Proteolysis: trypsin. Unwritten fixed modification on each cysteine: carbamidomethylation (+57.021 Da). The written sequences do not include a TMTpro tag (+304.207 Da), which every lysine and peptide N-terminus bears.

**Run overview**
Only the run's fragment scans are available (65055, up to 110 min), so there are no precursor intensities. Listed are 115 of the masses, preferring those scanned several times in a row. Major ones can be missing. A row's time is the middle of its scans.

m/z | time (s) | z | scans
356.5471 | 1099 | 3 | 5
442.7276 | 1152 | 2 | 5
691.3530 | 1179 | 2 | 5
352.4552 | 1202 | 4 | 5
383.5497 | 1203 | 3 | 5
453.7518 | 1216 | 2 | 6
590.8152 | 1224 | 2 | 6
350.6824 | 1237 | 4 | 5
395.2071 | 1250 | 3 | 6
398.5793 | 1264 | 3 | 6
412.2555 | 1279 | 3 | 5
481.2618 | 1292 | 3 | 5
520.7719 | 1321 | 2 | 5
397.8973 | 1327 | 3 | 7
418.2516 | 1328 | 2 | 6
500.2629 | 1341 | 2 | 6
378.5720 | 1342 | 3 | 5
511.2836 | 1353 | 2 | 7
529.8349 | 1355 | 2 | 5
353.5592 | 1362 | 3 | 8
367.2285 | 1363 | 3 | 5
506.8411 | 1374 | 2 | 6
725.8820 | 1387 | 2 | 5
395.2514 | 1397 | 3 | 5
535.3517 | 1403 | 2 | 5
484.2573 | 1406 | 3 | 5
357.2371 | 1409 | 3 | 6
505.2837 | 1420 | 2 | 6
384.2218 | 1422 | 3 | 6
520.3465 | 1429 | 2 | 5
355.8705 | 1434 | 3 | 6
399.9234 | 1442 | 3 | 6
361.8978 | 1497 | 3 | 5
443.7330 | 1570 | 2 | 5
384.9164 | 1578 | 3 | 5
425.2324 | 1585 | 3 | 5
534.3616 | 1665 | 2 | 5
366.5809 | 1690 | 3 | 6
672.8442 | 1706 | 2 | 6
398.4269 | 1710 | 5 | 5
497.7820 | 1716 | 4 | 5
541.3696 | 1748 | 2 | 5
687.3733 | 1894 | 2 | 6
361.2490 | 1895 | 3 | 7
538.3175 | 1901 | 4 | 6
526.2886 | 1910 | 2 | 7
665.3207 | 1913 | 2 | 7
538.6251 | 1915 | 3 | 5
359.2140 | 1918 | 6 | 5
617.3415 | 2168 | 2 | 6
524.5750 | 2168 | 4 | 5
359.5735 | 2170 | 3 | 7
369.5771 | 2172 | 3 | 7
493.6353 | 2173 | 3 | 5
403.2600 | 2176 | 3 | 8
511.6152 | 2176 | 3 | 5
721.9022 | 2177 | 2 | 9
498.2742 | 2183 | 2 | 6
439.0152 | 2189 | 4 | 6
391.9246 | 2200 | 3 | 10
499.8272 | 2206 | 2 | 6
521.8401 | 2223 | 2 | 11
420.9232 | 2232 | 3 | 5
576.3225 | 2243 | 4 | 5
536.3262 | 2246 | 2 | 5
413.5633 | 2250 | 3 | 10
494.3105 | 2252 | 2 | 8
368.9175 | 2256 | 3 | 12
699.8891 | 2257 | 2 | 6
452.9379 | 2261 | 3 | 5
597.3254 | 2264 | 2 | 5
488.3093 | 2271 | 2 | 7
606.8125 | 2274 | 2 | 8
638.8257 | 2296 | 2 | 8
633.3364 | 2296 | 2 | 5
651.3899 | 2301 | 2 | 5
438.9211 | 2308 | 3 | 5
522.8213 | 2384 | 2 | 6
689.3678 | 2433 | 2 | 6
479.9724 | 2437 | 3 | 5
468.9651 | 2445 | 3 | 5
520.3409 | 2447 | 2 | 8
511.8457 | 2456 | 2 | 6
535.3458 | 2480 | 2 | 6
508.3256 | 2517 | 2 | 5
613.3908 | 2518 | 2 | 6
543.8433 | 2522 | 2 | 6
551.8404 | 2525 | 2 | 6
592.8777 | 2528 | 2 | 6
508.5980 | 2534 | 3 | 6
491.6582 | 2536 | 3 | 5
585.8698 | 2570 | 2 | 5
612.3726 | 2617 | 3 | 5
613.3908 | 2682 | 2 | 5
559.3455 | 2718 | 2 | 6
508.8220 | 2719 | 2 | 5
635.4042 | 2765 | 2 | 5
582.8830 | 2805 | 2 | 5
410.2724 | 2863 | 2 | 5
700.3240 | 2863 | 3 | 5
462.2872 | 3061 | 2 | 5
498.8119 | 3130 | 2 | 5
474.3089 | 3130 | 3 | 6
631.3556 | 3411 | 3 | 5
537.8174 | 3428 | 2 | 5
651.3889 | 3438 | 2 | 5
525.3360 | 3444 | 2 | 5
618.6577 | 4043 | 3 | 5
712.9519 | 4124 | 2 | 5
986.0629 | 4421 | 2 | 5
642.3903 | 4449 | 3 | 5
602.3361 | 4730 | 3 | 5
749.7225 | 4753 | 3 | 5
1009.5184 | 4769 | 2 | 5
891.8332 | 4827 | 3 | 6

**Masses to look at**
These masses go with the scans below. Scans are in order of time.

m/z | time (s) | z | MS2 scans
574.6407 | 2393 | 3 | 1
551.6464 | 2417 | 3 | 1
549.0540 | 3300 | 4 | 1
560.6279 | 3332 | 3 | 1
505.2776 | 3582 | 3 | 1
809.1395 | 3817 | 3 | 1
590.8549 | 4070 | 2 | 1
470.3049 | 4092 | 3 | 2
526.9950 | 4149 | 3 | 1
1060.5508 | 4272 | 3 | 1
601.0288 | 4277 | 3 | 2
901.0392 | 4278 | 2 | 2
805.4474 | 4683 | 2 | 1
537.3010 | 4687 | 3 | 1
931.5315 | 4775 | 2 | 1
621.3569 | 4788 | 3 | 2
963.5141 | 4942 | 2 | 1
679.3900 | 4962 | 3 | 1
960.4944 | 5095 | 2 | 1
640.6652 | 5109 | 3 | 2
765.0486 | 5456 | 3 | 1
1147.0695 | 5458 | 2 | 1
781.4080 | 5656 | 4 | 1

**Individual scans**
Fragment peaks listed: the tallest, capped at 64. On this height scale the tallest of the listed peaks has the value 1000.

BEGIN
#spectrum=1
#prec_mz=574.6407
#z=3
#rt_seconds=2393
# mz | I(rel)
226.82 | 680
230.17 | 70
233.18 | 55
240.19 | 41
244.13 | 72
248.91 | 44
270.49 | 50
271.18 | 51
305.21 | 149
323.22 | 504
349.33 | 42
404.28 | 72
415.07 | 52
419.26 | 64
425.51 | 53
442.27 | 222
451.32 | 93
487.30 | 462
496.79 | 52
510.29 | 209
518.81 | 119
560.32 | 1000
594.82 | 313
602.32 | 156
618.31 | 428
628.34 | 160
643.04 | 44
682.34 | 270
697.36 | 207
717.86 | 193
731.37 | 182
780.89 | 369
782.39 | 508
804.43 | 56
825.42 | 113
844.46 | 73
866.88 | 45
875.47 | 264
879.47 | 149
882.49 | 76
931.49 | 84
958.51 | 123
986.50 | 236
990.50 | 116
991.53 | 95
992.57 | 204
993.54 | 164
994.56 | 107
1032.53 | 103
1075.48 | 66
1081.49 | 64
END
Best match: NDRTSIEDQALR
Estimated probability: 99%
Lower-ranked matches: none in contention
Ions assigned: 271.18: y2-NH3; 305.21: whole tag; 419.26: b1; 487.30: y4; 594.82: y10(2+); 602.32: y5; 618.31: b8(2+); 682.34: b9(2+); 717.86: b10(2+); 731.37: y6; 844.46: y7; 931.49: y8; 1032.53: y9

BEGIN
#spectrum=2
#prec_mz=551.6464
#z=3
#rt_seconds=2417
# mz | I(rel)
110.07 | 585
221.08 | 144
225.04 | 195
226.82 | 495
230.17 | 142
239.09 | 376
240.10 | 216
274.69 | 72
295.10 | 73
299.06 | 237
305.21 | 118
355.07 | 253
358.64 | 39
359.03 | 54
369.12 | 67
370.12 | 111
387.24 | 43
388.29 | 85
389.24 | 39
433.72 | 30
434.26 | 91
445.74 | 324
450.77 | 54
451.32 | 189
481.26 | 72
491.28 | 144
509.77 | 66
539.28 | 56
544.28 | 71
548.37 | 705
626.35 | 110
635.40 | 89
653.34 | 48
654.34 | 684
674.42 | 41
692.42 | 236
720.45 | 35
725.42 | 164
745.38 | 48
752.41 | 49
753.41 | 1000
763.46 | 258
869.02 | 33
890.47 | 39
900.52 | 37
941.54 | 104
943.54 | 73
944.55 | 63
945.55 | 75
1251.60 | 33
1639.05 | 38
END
Best match: EGYVHAGSPK
Estimated probability: 99%
Lower-ranked matches: none in contention
Ions assigned: 110.07: imm H; 274.69: y2(2+); 305.21: whole tag; 434.26: b1; 445.74: b5(2+); 450.77: y6(2+); 451.32: y1; 481.26: b6(2+); 491.28: b2; 509.77: b7(2+); 544.28: b8-H2O(2+); 548.37: y2; 626.35: a3; 635.40: y3; 654.34: b3; 674.42: y4-H2O; 692.42: y4; 725.42: a4; 753.41: b4; 763.46: y5; 890.47: b5; 900.52: y6

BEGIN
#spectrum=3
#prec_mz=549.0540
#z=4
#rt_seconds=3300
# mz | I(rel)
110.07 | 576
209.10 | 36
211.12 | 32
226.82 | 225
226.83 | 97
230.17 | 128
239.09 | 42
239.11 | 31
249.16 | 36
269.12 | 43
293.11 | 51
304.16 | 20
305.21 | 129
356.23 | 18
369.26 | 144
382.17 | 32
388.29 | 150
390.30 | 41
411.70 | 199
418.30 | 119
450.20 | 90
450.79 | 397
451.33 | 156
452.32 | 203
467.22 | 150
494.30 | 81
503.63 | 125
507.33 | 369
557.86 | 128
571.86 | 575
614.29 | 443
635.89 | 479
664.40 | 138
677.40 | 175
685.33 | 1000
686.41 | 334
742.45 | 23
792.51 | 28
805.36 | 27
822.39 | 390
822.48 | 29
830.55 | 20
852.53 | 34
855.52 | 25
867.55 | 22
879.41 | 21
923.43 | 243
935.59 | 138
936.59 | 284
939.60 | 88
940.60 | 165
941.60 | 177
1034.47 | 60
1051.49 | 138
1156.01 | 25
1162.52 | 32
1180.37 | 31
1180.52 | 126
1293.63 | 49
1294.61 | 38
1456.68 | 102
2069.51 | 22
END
Best match: KYLEQTHAFYER
Estimated probability: 99%
Lower-ranked matches: none in contention
Ions assigned: 110.07: imm H; 209.10: HA internal; 211.12: TH-CO internal; 239.11: TH internal; 293.11: YE internal; 304.16: y2; 305.21: whole tag; 369.26: b1(2+); 382.17: AFY internal; 411.70: y6(2+); 450.20: y3-NH3; 450.79: b2(2+); 467.22: y3; 503.63: b7(3+); 507.33: b3(2+); 571.86: b4(2+); 614.29: y4; 635.89: b5(2+); 677.40: b6-H2O(2+); 685.33: y5; 686.41: b6(2+); 805.36: y6-NH3; 822.39: y6; 923.43: y7; 1034.47: y8-NH3; 1051.49: y8; 1162.52: y9-H2O; 1293.63: y10; 1456.68: y11

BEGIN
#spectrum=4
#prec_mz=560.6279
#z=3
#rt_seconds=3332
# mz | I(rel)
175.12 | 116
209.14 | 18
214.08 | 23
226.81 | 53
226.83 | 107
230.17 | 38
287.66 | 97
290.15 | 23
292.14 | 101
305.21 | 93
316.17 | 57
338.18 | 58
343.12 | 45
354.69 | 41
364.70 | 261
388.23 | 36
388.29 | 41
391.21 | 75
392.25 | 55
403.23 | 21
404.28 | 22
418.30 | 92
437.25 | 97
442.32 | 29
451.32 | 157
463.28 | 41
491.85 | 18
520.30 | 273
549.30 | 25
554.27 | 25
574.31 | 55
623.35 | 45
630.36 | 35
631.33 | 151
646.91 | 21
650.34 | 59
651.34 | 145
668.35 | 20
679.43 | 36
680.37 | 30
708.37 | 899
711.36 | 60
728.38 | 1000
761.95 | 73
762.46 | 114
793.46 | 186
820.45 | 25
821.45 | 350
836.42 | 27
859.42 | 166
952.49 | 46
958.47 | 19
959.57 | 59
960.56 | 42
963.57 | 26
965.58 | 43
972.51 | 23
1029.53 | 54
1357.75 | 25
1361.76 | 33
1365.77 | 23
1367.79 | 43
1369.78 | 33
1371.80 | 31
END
Best match: SAGMGLMPGHVYR
Estimated probability: 99%
Lower-ranked matches: none in contention
Ions assigned: 175.12: y1; 287.66: y4(2+); 292.14: PGH internal; 305.21: whole tag; 316.17: y5(2+); 338.18: y2; 364.70: y6(2+); 391.21: PGHV internal; 392.25: b1; 437.25: y3; 463.28: b2; 520.30: b3; 554.27: PGHVY internal; 574.31: y4; 623.35: a4; 631.33: y5; 651.34: b4; 680.37: a5; 708.37: b5; 711.36: y6-NH3; 728.38: y6; 793.46: a6; 821.45: b6; 859.42: y7; 952.49: b7; 972.51: y8; 1029.53: y9

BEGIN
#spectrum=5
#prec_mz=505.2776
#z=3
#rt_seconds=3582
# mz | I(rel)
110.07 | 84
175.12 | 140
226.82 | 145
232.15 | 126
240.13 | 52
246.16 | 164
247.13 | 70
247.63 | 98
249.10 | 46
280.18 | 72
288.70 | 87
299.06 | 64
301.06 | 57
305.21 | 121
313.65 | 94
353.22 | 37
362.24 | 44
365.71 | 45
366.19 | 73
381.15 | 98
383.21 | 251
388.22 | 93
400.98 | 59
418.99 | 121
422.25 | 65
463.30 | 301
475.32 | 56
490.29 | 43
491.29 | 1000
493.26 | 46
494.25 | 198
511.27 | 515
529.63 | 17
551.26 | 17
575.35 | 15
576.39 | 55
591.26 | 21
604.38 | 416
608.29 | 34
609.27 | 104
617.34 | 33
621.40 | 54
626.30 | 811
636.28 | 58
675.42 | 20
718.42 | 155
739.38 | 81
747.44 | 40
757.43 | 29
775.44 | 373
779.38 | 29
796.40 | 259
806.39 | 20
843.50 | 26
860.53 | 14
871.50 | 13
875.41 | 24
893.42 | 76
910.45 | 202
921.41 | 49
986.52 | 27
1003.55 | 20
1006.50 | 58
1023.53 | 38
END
Best match: WLNGIDQHAR
Estimated probability: 99%
Lower-ranked matches: none in contention
Ions assigned: 110.07: imm H; 175.12: y1; 246.16: y2; 247.63: y4-NH3(2+); 305.21: whole tag; 313.65: y5(2+); 366.19: y3-NH3; 381.15: DQH internal; 383.21: y3; 463.30: a1; 491.29: b1; 493.26: y4-H2O; 494.25: y4-NH3; 511.27: y4; 604.38: b2; 608.29: y5-H2O; 609.27: y5-NH3; 626.30: y5; 718.42: b3; 739.38: y6; 747.44: a4; 757.43: b4-H2O; 775.44: b4; 779.38: y7-NH3; 796.40: y7; 871.50: b5-NH3; 893.42: y8-NH3; 910.45: y8; 986.52: b6-NH3; 1003.55: b6; 1006.50: y9-NH3; 1023.53: y9

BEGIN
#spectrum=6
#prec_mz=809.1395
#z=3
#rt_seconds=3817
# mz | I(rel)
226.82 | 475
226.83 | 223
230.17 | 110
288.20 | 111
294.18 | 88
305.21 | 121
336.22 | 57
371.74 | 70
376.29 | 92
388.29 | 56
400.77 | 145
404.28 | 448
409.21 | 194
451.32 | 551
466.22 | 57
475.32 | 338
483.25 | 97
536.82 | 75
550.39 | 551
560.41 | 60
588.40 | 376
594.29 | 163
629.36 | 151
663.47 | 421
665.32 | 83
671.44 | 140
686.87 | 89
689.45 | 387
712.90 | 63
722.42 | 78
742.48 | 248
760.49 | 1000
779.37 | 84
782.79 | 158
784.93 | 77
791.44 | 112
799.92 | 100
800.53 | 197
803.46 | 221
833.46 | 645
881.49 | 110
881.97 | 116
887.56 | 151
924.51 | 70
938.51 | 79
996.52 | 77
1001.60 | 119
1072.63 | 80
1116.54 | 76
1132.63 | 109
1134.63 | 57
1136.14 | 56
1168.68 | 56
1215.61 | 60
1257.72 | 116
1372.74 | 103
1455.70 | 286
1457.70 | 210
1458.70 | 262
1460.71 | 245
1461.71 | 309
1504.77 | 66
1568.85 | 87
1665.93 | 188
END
Best match: VAITAPPVDGQANSHLVK
Estimated probability: 99%
Lower-ranked matches: none in contention
Ions assigned: 294.18: PPV internal; 305.21: whole tag; 376.29: a1; 400.77: y4(2+); 404.28: b1; 409.21: PPVD internal; 451.32: y1; 466.22: PPVDG internal; 475.32: b2; 536.82: y7(2+); 550.39: y2; 560.41: a3; 588.40: b3; 594.29: PPVDGQ internal; 629.36: y9(2+); 663.47: y3; 671.44: b4-H2O; 686.87: y10(2+); 689.45: b4; 742.48: b5-H2O; 760.49: b5; 784.93: y12(2+); 800.53: y4; 803.46: prec-NH3(3+); 833.46: y13(2+); 881.97: b15(2+); 887.56: y5; 938.51: b16(2+); 1001.60: y6; 1072.63: y7; 1168.68: b9; 1257.72: y9; 1372.74: y10; 1568.85: y12; 1665.93: y13

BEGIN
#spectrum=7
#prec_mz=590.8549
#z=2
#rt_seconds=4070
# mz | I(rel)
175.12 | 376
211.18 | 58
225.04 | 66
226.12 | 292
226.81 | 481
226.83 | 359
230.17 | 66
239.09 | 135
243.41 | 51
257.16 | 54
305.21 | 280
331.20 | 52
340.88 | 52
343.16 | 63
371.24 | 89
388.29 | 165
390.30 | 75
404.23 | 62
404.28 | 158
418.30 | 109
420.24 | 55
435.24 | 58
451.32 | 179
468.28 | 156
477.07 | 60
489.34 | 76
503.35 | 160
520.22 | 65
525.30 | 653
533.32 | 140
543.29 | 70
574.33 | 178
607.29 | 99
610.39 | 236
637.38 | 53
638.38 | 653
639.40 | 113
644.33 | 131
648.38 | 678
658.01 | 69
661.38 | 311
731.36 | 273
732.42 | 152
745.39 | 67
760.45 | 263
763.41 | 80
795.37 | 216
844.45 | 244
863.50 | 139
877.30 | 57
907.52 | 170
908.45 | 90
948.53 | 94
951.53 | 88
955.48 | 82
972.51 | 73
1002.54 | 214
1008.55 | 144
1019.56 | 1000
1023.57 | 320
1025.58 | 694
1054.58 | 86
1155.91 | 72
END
Best match: LDQVFVR
Estimated probability: 99%
Lower-ranked matches: none in contention
Ions assigned: 175.12: y1; 257.16: y2-NH3; 305.21: whole tag; 343.16: DQV internal; 390.30: a1; 404.23: y3-NH3; 418.30: b1; 533.32: b2; 648.38: y5; 661.38: b3; 745.39: y6-H2O; 760.45: b4; 763.41: y6; 907.52: b5

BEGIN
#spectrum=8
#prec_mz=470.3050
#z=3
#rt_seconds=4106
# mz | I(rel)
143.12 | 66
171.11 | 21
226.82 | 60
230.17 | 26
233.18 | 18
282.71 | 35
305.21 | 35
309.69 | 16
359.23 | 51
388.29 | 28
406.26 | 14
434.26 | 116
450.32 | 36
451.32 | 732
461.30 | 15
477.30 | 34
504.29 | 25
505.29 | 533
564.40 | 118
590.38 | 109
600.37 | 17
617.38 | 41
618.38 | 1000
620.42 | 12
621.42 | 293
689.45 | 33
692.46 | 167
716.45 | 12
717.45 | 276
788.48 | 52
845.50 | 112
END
Best match: EALVAGLK
Estimated probability: 99%
Lower-ranked matches: none in contention
Ions assigned: 143.12: VA-CO internal; 171.11: VA internal; 282.71: y2(2+); 305.21: whole tag; 406.26: a1; 434.26: b1; 451.32: y1; 477.30: a2; 505.29: b2; 564.40: y2; 590.38: a3; 600.37: b3-H2O; 618.38: b3; 621.42: y3; 689.45: a4; 692.46: y4; 717.45: b4; 788.48: b5; 845.50: b6

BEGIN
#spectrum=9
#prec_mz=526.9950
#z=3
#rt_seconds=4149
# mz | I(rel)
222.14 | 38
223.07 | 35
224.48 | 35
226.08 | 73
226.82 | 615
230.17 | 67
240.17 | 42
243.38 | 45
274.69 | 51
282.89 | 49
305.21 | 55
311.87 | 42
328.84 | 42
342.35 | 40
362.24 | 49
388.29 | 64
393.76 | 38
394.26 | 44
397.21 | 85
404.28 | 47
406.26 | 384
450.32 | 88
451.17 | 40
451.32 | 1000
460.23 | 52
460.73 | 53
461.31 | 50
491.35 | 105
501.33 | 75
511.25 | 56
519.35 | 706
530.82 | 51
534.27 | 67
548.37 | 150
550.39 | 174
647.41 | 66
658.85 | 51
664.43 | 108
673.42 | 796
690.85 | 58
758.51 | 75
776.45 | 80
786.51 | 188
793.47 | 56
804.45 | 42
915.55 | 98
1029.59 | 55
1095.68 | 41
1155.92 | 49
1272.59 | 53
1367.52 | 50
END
Best match: TIPGLENVK
Estimated probability: 99%
Lower-ranked matches: none in contention
Ions assigned: 305.21: whole tag; 397.21: PGLE internal; 406.26: b1; 451.32: y1; 491.35: a2; 501.33: b2-H2O; 511.25: PGLEN internal; 519.35: b2; 530.82: y7(2+); 550.39: y2; 647.41: y3-NH3; 664.43: y3; 673.42: b4; 758.51: a5; 776.45: y4-NH3; 786.51: b5; 793.47: y4; 915.55: b6; 1029.59: b7

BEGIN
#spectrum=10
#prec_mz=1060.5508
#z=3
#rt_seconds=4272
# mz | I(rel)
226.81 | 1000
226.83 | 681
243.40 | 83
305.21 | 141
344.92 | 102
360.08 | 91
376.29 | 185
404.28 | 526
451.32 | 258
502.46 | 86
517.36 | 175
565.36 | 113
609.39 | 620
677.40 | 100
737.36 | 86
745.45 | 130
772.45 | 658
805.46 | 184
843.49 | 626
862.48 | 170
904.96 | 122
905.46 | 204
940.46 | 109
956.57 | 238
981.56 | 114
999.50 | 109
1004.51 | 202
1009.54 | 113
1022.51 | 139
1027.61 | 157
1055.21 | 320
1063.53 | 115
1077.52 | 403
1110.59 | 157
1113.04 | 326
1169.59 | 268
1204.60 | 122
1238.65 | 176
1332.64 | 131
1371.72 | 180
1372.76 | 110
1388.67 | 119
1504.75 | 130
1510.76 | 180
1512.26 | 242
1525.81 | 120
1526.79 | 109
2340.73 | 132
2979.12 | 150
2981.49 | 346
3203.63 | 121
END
Best match: VICQGFTGAQGTFHSEQALAYGTK
Estimated probability: 50%
Lower-ranked matches: VICQGFTGAQGTFHSEQAIAYGTK, 50%
Ions assigned for the first candidate: 305.21: whole tag; 376.29: a1; 404.28: b1; 451.32: y1; 517.36: b2; 609.39: y3; 677.40: b3; 772.45: y4; 805.46: b4; 843.49: y5; 862.48: b5; 904.96: b14(2+); 905.46: b14(2+) isotope; 956.57: y6; 1009.54: b6; 1027.61: y7; 1110.59: b7; 1204.60: b20(2+); 1238.65: b9; 1371.72: y10; 1388.67: y23(2+)

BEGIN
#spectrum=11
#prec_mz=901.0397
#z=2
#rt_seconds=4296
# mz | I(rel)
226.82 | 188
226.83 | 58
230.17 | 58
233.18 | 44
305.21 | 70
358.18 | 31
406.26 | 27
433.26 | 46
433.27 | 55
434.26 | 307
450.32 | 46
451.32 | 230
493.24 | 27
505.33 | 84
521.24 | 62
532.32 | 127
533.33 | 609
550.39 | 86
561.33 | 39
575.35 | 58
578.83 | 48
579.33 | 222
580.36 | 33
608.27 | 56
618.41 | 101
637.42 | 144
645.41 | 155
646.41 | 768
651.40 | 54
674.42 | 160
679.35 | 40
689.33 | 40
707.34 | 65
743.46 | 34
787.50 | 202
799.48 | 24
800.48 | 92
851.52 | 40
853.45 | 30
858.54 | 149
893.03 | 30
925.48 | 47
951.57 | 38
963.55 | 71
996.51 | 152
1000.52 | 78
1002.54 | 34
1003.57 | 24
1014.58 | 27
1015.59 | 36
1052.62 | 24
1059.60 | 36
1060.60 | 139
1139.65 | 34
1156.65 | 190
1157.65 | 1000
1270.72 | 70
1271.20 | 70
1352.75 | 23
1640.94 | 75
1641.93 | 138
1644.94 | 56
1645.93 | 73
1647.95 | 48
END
Best match: QQLLYTVAEK
Estimated probability: 99%
Lower-ranked matches: none in contention
Ions assigned: 305.21: whole tag; 433.27: b1; 451.32: y1; 561.33: b2; 580.36: y2; 651.40: y3; 674.42: b3; 787.50: b4; 851.52: y5; 1014.58: y6
Likely also present: EVIPPYYSVK, charge 2, m/z 902.03; its peaks: 533.33: b2; 550.39: y2; 637.42: y3; 646.41: b3; 743.46: b4; 800.48: y4; 963.55: y5; 1060.60: y6; 1157.65: y7; 1352.75: b9

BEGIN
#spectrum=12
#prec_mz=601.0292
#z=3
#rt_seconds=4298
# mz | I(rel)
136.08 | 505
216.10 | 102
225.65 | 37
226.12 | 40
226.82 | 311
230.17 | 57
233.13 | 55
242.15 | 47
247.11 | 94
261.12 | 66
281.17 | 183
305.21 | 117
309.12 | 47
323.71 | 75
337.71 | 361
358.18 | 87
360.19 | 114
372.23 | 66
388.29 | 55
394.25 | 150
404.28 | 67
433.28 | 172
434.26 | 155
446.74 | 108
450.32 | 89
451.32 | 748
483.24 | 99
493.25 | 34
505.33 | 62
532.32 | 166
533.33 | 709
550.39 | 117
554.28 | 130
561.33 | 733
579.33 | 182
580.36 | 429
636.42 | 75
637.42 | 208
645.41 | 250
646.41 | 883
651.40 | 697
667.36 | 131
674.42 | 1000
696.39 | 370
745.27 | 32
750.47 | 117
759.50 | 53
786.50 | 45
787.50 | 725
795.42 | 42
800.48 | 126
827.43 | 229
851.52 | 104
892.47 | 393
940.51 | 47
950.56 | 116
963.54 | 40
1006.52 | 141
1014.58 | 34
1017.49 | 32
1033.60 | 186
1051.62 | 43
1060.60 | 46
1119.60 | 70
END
Same neutral mass as scan 11, in a different charge state and at about the same time. Recurring here: scan 11's b2, b3, b4, y1, y2, y3, y5 and y6.
Best match: QQLLYTVAEK
Estimated probability: 99%
Lower-ranked matches: none in contention
Ions assigned: 136.08: imm Y; 242.15: QL internal; 305.21: whole tag; 433.28: b1; 451.32: y1; 561.33: b2; 580.36: y2; 651.40: y3; 674.42: b3; 750.47: y4; 759.50: a4; 787.50: b4; 851.52: y5; 950.56: b5; 1014.58: y6; 1033.60: b6-H2O; 1051.62: b6
Likely also present: VEYMLQSQINPQLAGHGGR, charge 4, m/z 601.32; its peaks: 483.24: y5; 533.33: b2; 554.28: y6; 667.36: y7; 696.39: b3; 795.42: y8; 827.43: b4; 892.47: y9; 940.51: b5; 1006.52: y10; 1119.60: y11

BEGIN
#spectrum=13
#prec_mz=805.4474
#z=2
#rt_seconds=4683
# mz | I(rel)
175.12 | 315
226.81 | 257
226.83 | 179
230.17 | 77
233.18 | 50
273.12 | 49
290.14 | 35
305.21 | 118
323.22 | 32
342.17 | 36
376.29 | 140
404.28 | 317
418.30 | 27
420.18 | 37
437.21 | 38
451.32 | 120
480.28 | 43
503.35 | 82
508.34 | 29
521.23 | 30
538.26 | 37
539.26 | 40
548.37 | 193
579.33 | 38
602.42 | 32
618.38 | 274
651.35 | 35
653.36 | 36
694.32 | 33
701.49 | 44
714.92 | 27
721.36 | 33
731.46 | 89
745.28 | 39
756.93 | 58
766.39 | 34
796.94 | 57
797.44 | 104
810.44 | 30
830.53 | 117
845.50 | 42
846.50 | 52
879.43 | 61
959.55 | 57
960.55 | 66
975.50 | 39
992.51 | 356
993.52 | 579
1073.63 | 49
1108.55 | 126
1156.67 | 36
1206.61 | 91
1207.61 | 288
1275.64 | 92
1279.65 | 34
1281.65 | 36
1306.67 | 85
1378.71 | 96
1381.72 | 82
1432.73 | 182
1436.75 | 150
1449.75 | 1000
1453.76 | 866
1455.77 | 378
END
Best match: VVDLNNLTFDR
Estimated probability: 99%
Lower-ranked matches: none in contention
Ions assigned: 175.12: y1; 273.12: y2-NH3; 290.14: y2; 305.21: whole tag; 342.17: LNN internal; 376.29: a1; 404.28: b1; 420.18: y3-NH3; 437.21: y3; 503.35: b2; 521.23: y4-NH3; 538.26: y4; 618.38: b3; 651.35: y5; 731.46: b4; 845.50: b5; 879.43: y7; 959.55: b6; 960.55: b6 isotope; 992.51: y8; 1206.61: y10

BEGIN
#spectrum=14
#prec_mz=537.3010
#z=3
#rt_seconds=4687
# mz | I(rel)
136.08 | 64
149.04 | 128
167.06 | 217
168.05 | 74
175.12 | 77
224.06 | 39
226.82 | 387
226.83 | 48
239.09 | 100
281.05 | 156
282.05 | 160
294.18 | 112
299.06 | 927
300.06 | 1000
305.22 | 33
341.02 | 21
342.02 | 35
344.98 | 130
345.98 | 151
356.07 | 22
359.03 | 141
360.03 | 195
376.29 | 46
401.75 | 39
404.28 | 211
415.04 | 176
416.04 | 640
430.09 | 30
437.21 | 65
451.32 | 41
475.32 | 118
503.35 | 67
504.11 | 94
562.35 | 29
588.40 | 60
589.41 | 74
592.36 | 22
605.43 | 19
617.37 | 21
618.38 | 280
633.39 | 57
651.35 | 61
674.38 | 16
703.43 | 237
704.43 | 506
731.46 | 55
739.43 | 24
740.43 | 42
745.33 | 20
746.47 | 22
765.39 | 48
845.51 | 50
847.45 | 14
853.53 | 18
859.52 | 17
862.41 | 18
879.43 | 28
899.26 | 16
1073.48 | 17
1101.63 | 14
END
Same neutral mass as scan 13, in a different charge state and at about the same time. The peaks in common include that scan's b2, b3, b4, b5, y1, y3, y5 and y7.
Best match: VVDLNNLTFDR
Estimated probability: 90%
Lower-ranked matches: none in contention
Ions assigned: 175.12: y1; 305.22: whole tag; 376.29: a1; 404.28: b1; 437.21: y3; 503.35: b2; 618.38: b3; 651.35: y5; 731.46: b4; 765.39: y6; 845.51: b5; 862.41: y7-NH3; 879.43: y7

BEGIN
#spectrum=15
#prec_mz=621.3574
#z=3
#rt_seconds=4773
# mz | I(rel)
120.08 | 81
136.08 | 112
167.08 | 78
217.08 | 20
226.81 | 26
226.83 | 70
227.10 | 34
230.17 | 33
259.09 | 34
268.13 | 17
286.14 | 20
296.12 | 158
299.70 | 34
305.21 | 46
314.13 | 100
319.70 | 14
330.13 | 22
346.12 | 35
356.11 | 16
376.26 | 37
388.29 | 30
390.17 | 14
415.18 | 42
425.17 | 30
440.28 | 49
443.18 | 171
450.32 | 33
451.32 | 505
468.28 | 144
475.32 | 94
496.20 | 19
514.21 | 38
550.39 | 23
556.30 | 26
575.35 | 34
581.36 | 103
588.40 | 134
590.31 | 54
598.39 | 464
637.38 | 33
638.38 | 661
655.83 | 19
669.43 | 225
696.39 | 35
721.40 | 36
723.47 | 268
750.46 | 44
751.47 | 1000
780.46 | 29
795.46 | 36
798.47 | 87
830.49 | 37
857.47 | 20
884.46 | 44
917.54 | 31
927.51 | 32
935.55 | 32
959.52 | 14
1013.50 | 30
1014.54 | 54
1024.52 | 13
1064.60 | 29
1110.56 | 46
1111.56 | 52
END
Best match: YLGLPSEEAFK
Estimated probability: 99%
Lower-ranked matches: none in contention
Ions assigned: 120.08: imm F; 136.08: imm Y; 217.08: SE internal; 259.09: EE internal; 296.12: PSE-H2O internal; 299.70: y2(2+); 305.21: whole tag; 314.13: PSE internal; 330.13: EEA internal; 346.12: SEE internal; 440.28: a1; 443.18: PSEE internal; 451.32: y1; 468.28: b1; 514.21: PSEEA internal; 556.30: y7(2+); 581.36: b2; 598.39: y2; 638.38: b3; 669.43: y3; 723.47: a4; 751.47: b4; 780.46: y4-H2O; 798.47: y4; 917.54: b6-H2O; 927.51: y5; 935.55: b6; 1014.54: y6; 1064.60: b7

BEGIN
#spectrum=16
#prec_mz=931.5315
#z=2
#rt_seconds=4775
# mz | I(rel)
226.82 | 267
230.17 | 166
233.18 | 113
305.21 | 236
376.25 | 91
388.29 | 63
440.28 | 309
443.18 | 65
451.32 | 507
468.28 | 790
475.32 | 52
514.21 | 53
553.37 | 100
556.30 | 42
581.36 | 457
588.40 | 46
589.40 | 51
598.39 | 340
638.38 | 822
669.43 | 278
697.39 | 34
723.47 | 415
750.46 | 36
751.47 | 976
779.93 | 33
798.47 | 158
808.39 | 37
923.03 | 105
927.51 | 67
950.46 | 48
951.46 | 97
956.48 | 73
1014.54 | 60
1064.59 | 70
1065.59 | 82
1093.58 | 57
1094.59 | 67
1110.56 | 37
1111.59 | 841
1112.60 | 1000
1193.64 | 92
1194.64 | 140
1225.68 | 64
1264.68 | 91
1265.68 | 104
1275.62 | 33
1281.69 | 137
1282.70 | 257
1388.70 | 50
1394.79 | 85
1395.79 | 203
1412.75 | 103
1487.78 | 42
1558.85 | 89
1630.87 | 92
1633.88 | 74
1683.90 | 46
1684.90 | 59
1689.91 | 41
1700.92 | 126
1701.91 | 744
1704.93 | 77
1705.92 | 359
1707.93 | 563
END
Same neutral mass as scan 15, in a different charge state and at about the same time. Shared peaks include scan 15's b7, y1, y2, y3, y4, y5, y6 and y7(2+).
Best match: YLGLPSEEAFK
Estimated probability: 99%
Lower-ranked matches: none in contention
Ions assigned: 305.21: whole tag; 440.28: a1; 443.18: PSEE internal; 451.32: y1; 468.28: b1; 514.21: PSEEA internal; 553.37: a2; 556.30: y7(2+); 581.36: b2; 598.39: y2; 638.38: b3; 669.43: y3; 723.47: a4; 751.47: b4; 798.47: y4; 927.51: y5; 1014.54: y6; 1064.59: b7; 1065.59: b7 isotope; 1093.58: y7-H2O; 1094.59: y7-H2O isotope; 1111.59: y7; 1112.60: y7 isotope; 1193.64: b8; 1264.68: b9; 1265.68: b9 isotope; 1281.69: y9; 1394.79: y10

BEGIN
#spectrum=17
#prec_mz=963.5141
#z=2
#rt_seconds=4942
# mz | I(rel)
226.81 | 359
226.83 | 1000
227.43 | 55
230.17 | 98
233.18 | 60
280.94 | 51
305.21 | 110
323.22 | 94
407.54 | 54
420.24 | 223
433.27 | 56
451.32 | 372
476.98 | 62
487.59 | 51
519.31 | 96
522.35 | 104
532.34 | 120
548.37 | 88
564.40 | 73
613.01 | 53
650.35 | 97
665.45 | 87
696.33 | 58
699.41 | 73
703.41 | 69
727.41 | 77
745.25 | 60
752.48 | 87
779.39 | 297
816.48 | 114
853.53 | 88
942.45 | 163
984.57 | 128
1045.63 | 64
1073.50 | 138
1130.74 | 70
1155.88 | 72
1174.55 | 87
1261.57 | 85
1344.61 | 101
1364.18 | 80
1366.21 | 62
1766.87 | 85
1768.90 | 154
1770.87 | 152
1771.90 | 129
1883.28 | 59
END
Best match: DVMEYMTSTIK
Estimated probability: 99%
Lower-ranked matches: none in contention
Ions assigned: 305.21: whole tag; 420.24: b1; 451.32: y1; 519.31: b2; 564.40: y2; 650.35: b3; 665.45: y3; 752.48: y4; 779.39: b4; 853.53: y5; 942.45: b5; 984.57: y6; 1073.50: b6; 1174.55: b7; 1261.57: b8; 1344.61: b9-H2O

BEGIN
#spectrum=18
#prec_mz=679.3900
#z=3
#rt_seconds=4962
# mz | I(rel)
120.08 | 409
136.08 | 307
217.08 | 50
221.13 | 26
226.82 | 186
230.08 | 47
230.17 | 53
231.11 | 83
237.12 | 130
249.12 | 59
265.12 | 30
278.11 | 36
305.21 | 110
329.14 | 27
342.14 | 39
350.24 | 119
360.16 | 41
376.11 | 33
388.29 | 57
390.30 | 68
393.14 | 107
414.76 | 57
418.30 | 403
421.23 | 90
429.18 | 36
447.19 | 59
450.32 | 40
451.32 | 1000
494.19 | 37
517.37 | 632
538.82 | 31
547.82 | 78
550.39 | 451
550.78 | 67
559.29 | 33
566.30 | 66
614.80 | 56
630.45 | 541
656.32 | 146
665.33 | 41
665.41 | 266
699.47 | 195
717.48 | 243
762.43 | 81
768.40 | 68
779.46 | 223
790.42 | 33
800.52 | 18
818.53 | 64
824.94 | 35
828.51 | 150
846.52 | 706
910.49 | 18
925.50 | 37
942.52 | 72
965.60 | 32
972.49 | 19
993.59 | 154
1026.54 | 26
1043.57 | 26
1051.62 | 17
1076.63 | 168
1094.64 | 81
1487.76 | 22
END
Best match: IVISEFTYNDVK
Estimated probability: 99%
Lower-ranked matches: none in contention
Ions assigned: 120.08: imm F; 136.08: imm Y; 217.08: SE internal; 221.13: FT-CO internal; 230.08: ND internal; 231.11: FT-H2O internal; 237.12: TY-CO internal; 249.12: FT internal; 265.12: TY internal; 278.11: YN internal; 305.21: whole tag; 329.14: NDV internal; 390.30: a1; 393.14: YND internal; 418.30: b1; 451.32: y1; 494.19: TYND internal; 517.37: b2; 550.39: y2; 630.45: b3; 665.41: y3; 699.47: b4-H2O; 717.48: b4; 762.43: y4-NH3; 779.46: y4; 818.53: a5; 828.51: b5-H2O; 846.52: b5; 925.50: y5-NH3; 942.52: y5; 965.60: a6; 993.59: b6; 1026.54: y6-NH3; 1043.57: y6; 1076.63: b7-H2O; 1094.64: b7

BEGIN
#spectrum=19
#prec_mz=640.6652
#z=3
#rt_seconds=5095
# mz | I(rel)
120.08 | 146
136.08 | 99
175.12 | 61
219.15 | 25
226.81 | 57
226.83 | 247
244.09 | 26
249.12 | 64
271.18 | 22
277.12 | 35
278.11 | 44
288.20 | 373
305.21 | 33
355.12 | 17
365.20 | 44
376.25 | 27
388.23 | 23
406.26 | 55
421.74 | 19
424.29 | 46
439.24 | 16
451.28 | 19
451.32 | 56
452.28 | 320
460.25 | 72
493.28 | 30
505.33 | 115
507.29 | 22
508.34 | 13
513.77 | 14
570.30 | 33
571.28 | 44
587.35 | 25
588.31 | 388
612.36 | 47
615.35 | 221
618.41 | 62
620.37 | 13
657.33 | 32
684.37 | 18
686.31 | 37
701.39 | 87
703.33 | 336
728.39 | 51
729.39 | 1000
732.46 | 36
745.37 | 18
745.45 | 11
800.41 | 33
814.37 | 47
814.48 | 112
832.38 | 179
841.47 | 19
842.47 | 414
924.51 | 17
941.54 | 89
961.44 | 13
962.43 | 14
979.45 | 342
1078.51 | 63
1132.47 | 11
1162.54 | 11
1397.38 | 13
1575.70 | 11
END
Best match: FYNLVFEN[+0.9840]QGDLR
Estimated probability: 99%
Lower-ranked matches: none in contention
Ions assigned: 120.08: imm F; 136.08: imm Y; 175.12: y1; 244.09: N[+0.9840]Q internal; 249.12: FE-CO internal; 271.18: y2-NH3; 277.12: FE internal; 278.11: YN internal; 288.20: y2; 305.21: whole tag; 424.29: a1; 452.28: b1; 460.25: y4; 570.30: y5-H2O; 571.28: y5-NH3; 587.35: a2; 588.31: y5; 615.35: b2; 686.31: y6-NH3; 701.39: a3; 703.33: y6; 729.39: b3; 814.37: y7-H2O; 814.48: a4; 832.38: y7; 842.47: b4; 924.51: b5-NH3; 941.54: b5; 961.44: y8-H2O; 962.43: y8-NH3; 979.45: y8; 1078.51: y9

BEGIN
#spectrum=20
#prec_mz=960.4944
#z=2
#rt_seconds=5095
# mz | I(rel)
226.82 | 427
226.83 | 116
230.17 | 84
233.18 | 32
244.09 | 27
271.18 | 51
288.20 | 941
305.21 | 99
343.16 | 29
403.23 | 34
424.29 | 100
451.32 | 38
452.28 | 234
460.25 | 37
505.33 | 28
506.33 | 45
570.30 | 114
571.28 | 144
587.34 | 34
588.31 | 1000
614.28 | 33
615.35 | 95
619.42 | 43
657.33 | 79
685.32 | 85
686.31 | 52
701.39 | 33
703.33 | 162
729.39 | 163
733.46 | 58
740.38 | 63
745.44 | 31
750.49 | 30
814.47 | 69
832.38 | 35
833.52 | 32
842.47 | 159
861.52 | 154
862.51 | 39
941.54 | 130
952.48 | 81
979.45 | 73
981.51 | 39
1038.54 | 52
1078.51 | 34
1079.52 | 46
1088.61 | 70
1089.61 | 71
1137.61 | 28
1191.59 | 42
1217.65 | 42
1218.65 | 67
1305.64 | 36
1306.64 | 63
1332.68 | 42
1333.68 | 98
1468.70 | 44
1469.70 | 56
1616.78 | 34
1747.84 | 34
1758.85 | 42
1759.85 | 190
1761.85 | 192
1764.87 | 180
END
Same neutral mass as scan 19, at another charge and at about the same time. Shared peaks include scan 19's b5, y2, y4, y5, y6, y7, y8 and y9.
Best match: FYNLVFEN[+0.9840]QGDLR
Estimated probability: 99%
Lower-ranked matches: none in contention
Ions assigned: 244.09: N[+0.9840]Q internal; 271.18: y2-NH3; 288.20: y2; 305.21: whole tag; 343.16: y6-H2O(2+); 403.23: y3; 424.29: a1; 452.28: b1; 460.25: y4; 570.30: y5-H2O; 571.28: y5-NH3; 587.34: a2; 588.31: y5; 615.35: b2; 685.32: y6-H2O; 686.31: y6-NH3; 701.39: a3; 703.33: y6; 729.39: b3; 814.47: a4; 832.38: y7; 842.47: b4; 941.54: b5; 979.45: y8; 1078.51: y9; 1088.61: b6; 1089.61: b6 isotope; 1191.59: y10; 1217.65: b7; 1305.64: y11; 1332.68: b8; 1468.70: y12; 1469.70: y12 isotope

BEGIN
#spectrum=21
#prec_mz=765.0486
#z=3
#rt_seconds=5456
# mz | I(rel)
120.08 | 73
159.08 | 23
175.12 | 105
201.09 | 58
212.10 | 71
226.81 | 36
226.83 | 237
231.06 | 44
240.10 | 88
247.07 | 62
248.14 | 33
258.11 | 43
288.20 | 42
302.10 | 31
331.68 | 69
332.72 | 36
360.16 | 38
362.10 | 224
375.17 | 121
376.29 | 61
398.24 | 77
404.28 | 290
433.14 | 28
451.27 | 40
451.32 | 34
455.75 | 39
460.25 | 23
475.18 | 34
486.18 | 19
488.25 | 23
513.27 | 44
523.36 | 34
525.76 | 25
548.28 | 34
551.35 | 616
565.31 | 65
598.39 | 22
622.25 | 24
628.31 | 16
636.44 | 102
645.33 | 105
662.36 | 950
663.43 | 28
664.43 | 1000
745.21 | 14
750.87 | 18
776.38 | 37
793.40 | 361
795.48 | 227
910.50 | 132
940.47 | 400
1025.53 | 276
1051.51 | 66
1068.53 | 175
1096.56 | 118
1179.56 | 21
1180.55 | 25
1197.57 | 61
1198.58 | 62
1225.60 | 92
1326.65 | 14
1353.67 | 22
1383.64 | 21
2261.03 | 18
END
Best match: VFIMDDAEQFMPNYLR
Estimated probability: 99%
Lower-ranked matches: none in contention
Ions assigned: 120.08: imm F; 175.12: y1; 201.09: AE internal; 212.10: PN internal; 231.06: DD internal; 240.10: EQ-H2O internal; 247.07: MD internal; 258.11: EQ internal; 288.20: y2; 302.10: DDA internal; 331.68: y5(2+); 360.16: IMD internal; 362.10: MDD internal; 375.17: PNY internal; 376.29: a1; 404.28: b1; 433.14: MDDA internal; 451.27: y3; 475.18: IMDD internal; 488.25: PNYL internal; 523.36: a2; 548.28: y4-NH3; 551.35: b2; 565.31: y4; 636.44: a3; 645.33: y5-NH3; 662.36: y5; 664.43: b3; 776.38: y6-NH3; 793.40: y6; 795.48: b4; 910.50: b5; 940.47: y7; 1025.53: b6; 1051.51: y8-NH3; 1068.53: y8; 1096.56: b7; 1179.56: y9-H2O; 1197.57: y9; 1198.58: y9 isotope; 1225.60: b8; 1353.67: b9; 1383.64: y11

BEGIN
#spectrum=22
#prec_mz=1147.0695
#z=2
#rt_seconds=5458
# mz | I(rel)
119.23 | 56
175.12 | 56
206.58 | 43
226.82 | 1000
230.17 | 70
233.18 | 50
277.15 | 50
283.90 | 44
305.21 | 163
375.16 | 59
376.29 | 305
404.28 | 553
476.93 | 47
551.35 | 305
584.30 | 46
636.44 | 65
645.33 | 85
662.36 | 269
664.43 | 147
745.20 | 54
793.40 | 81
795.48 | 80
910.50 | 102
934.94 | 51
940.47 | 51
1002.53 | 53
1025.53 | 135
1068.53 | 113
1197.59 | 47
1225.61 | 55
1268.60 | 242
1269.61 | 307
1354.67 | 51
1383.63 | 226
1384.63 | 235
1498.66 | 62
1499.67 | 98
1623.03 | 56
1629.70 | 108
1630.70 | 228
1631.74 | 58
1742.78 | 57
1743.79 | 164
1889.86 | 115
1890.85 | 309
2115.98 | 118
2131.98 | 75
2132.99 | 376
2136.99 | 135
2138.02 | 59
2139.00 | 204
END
The same neutral mass as scan 21, in a different charge state and at about the same time. Shared peaks include that scan's b6, b8, y1, y5, y6, y7, y8 and y11.
Best match: VFIMDDAEQFMPNYLR
Estimated probability: 99%
Lower-ranked matches: none in contention
Ions assigned: 175.12: y1; 277.15: YL internal; 305.21: whole tag; 375.16: PNY internal; 376.29: a1; 404.28: b1; 551.35: b2; 636.44: a3; 645.33: y5-NH3; 662.36: y5; 664.43: b3; 793.40: y6; 795.48: b4; 910.50: b5; 940.47: y7; 1025.53: b6; 1068.53: y8; 1225.61: b8; 1268.60: y10; 1269.61: y10 isotope; 1383.63: y11; 1384.63: y11 isotope; 1498.66: y12; 1499.67: y12 isotope; 1629.70: y13; 1742.78: y14; 1889.86: y15

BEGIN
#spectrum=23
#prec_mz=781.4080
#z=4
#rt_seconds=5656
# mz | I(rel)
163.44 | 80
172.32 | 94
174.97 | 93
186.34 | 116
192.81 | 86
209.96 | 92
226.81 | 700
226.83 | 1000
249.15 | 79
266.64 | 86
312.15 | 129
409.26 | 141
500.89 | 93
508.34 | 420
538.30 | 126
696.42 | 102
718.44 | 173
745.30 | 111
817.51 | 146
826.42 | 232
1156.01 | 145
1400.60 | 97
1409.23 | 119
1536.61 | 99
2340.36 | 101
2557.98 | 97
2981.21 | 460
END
Best match: VNTVVEEM[+15.9949]LMNAIYDAPVDSTGK isolated at M+2
Estimated probability: 30%
Lower-ranked matches: VNTVVEEMLM[+15.9949]NAIYDAPVDSTGK isolated at M+2, 25%; something else, 45%
Ions assigned for the first candidate: 508.34: y2; 696.42: y4; 718.44: b4; 817.51: b5

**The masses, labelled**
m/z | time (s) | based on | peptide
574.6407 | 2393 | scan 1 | NDRTSIEDQALR
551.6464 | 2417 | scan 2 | EGYVHAGSPK
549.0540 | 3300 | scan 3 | KYLEQTHAFYER
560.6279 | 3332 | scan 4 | SAGMGLMPGHVYR
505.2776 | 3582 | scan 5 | WLNGIDQHAR
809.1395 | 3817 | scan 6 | VAITAPPVDGQANSHLVK
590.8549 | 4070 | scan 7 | LDQVFVR
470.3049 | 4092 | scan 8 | EALVAGLK
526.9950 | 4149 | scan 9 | TIPGLENVK
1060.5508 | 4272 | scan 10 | VICQGFTGAQGTFHSEQALAYGTK (I or L uncertain)
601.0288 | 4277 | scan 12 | QQLLYTVAEK
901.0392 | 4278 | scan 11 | QQLLYTVAEK
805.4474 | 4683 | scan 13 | VVDLNNLTFDR
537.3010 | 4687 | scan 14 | VVDLNNLTFDR
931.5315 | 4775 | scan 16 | YLGLPSEEAFK
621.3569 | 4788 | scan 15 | YLGLPSEEAFK
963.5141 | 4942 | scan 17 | DVMEYMTSTIK
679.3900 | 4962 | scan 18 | IVISEFTYNDVK
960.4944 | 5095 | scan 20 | FYNLVFEN[+0.9840]QGDLR
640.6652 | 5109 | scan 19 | FYNLVFEN[+0.9840]QGDLR
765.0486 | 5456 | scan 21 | VFIMDDAEQFMPNYLR
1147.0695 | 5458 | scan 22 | VFIMDDAEQFMPNYLR
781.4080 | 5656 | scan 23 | VNTVVEEM[+15.9949]LMNAIYDAPVDSTGK isolated at M+2 (only a guess)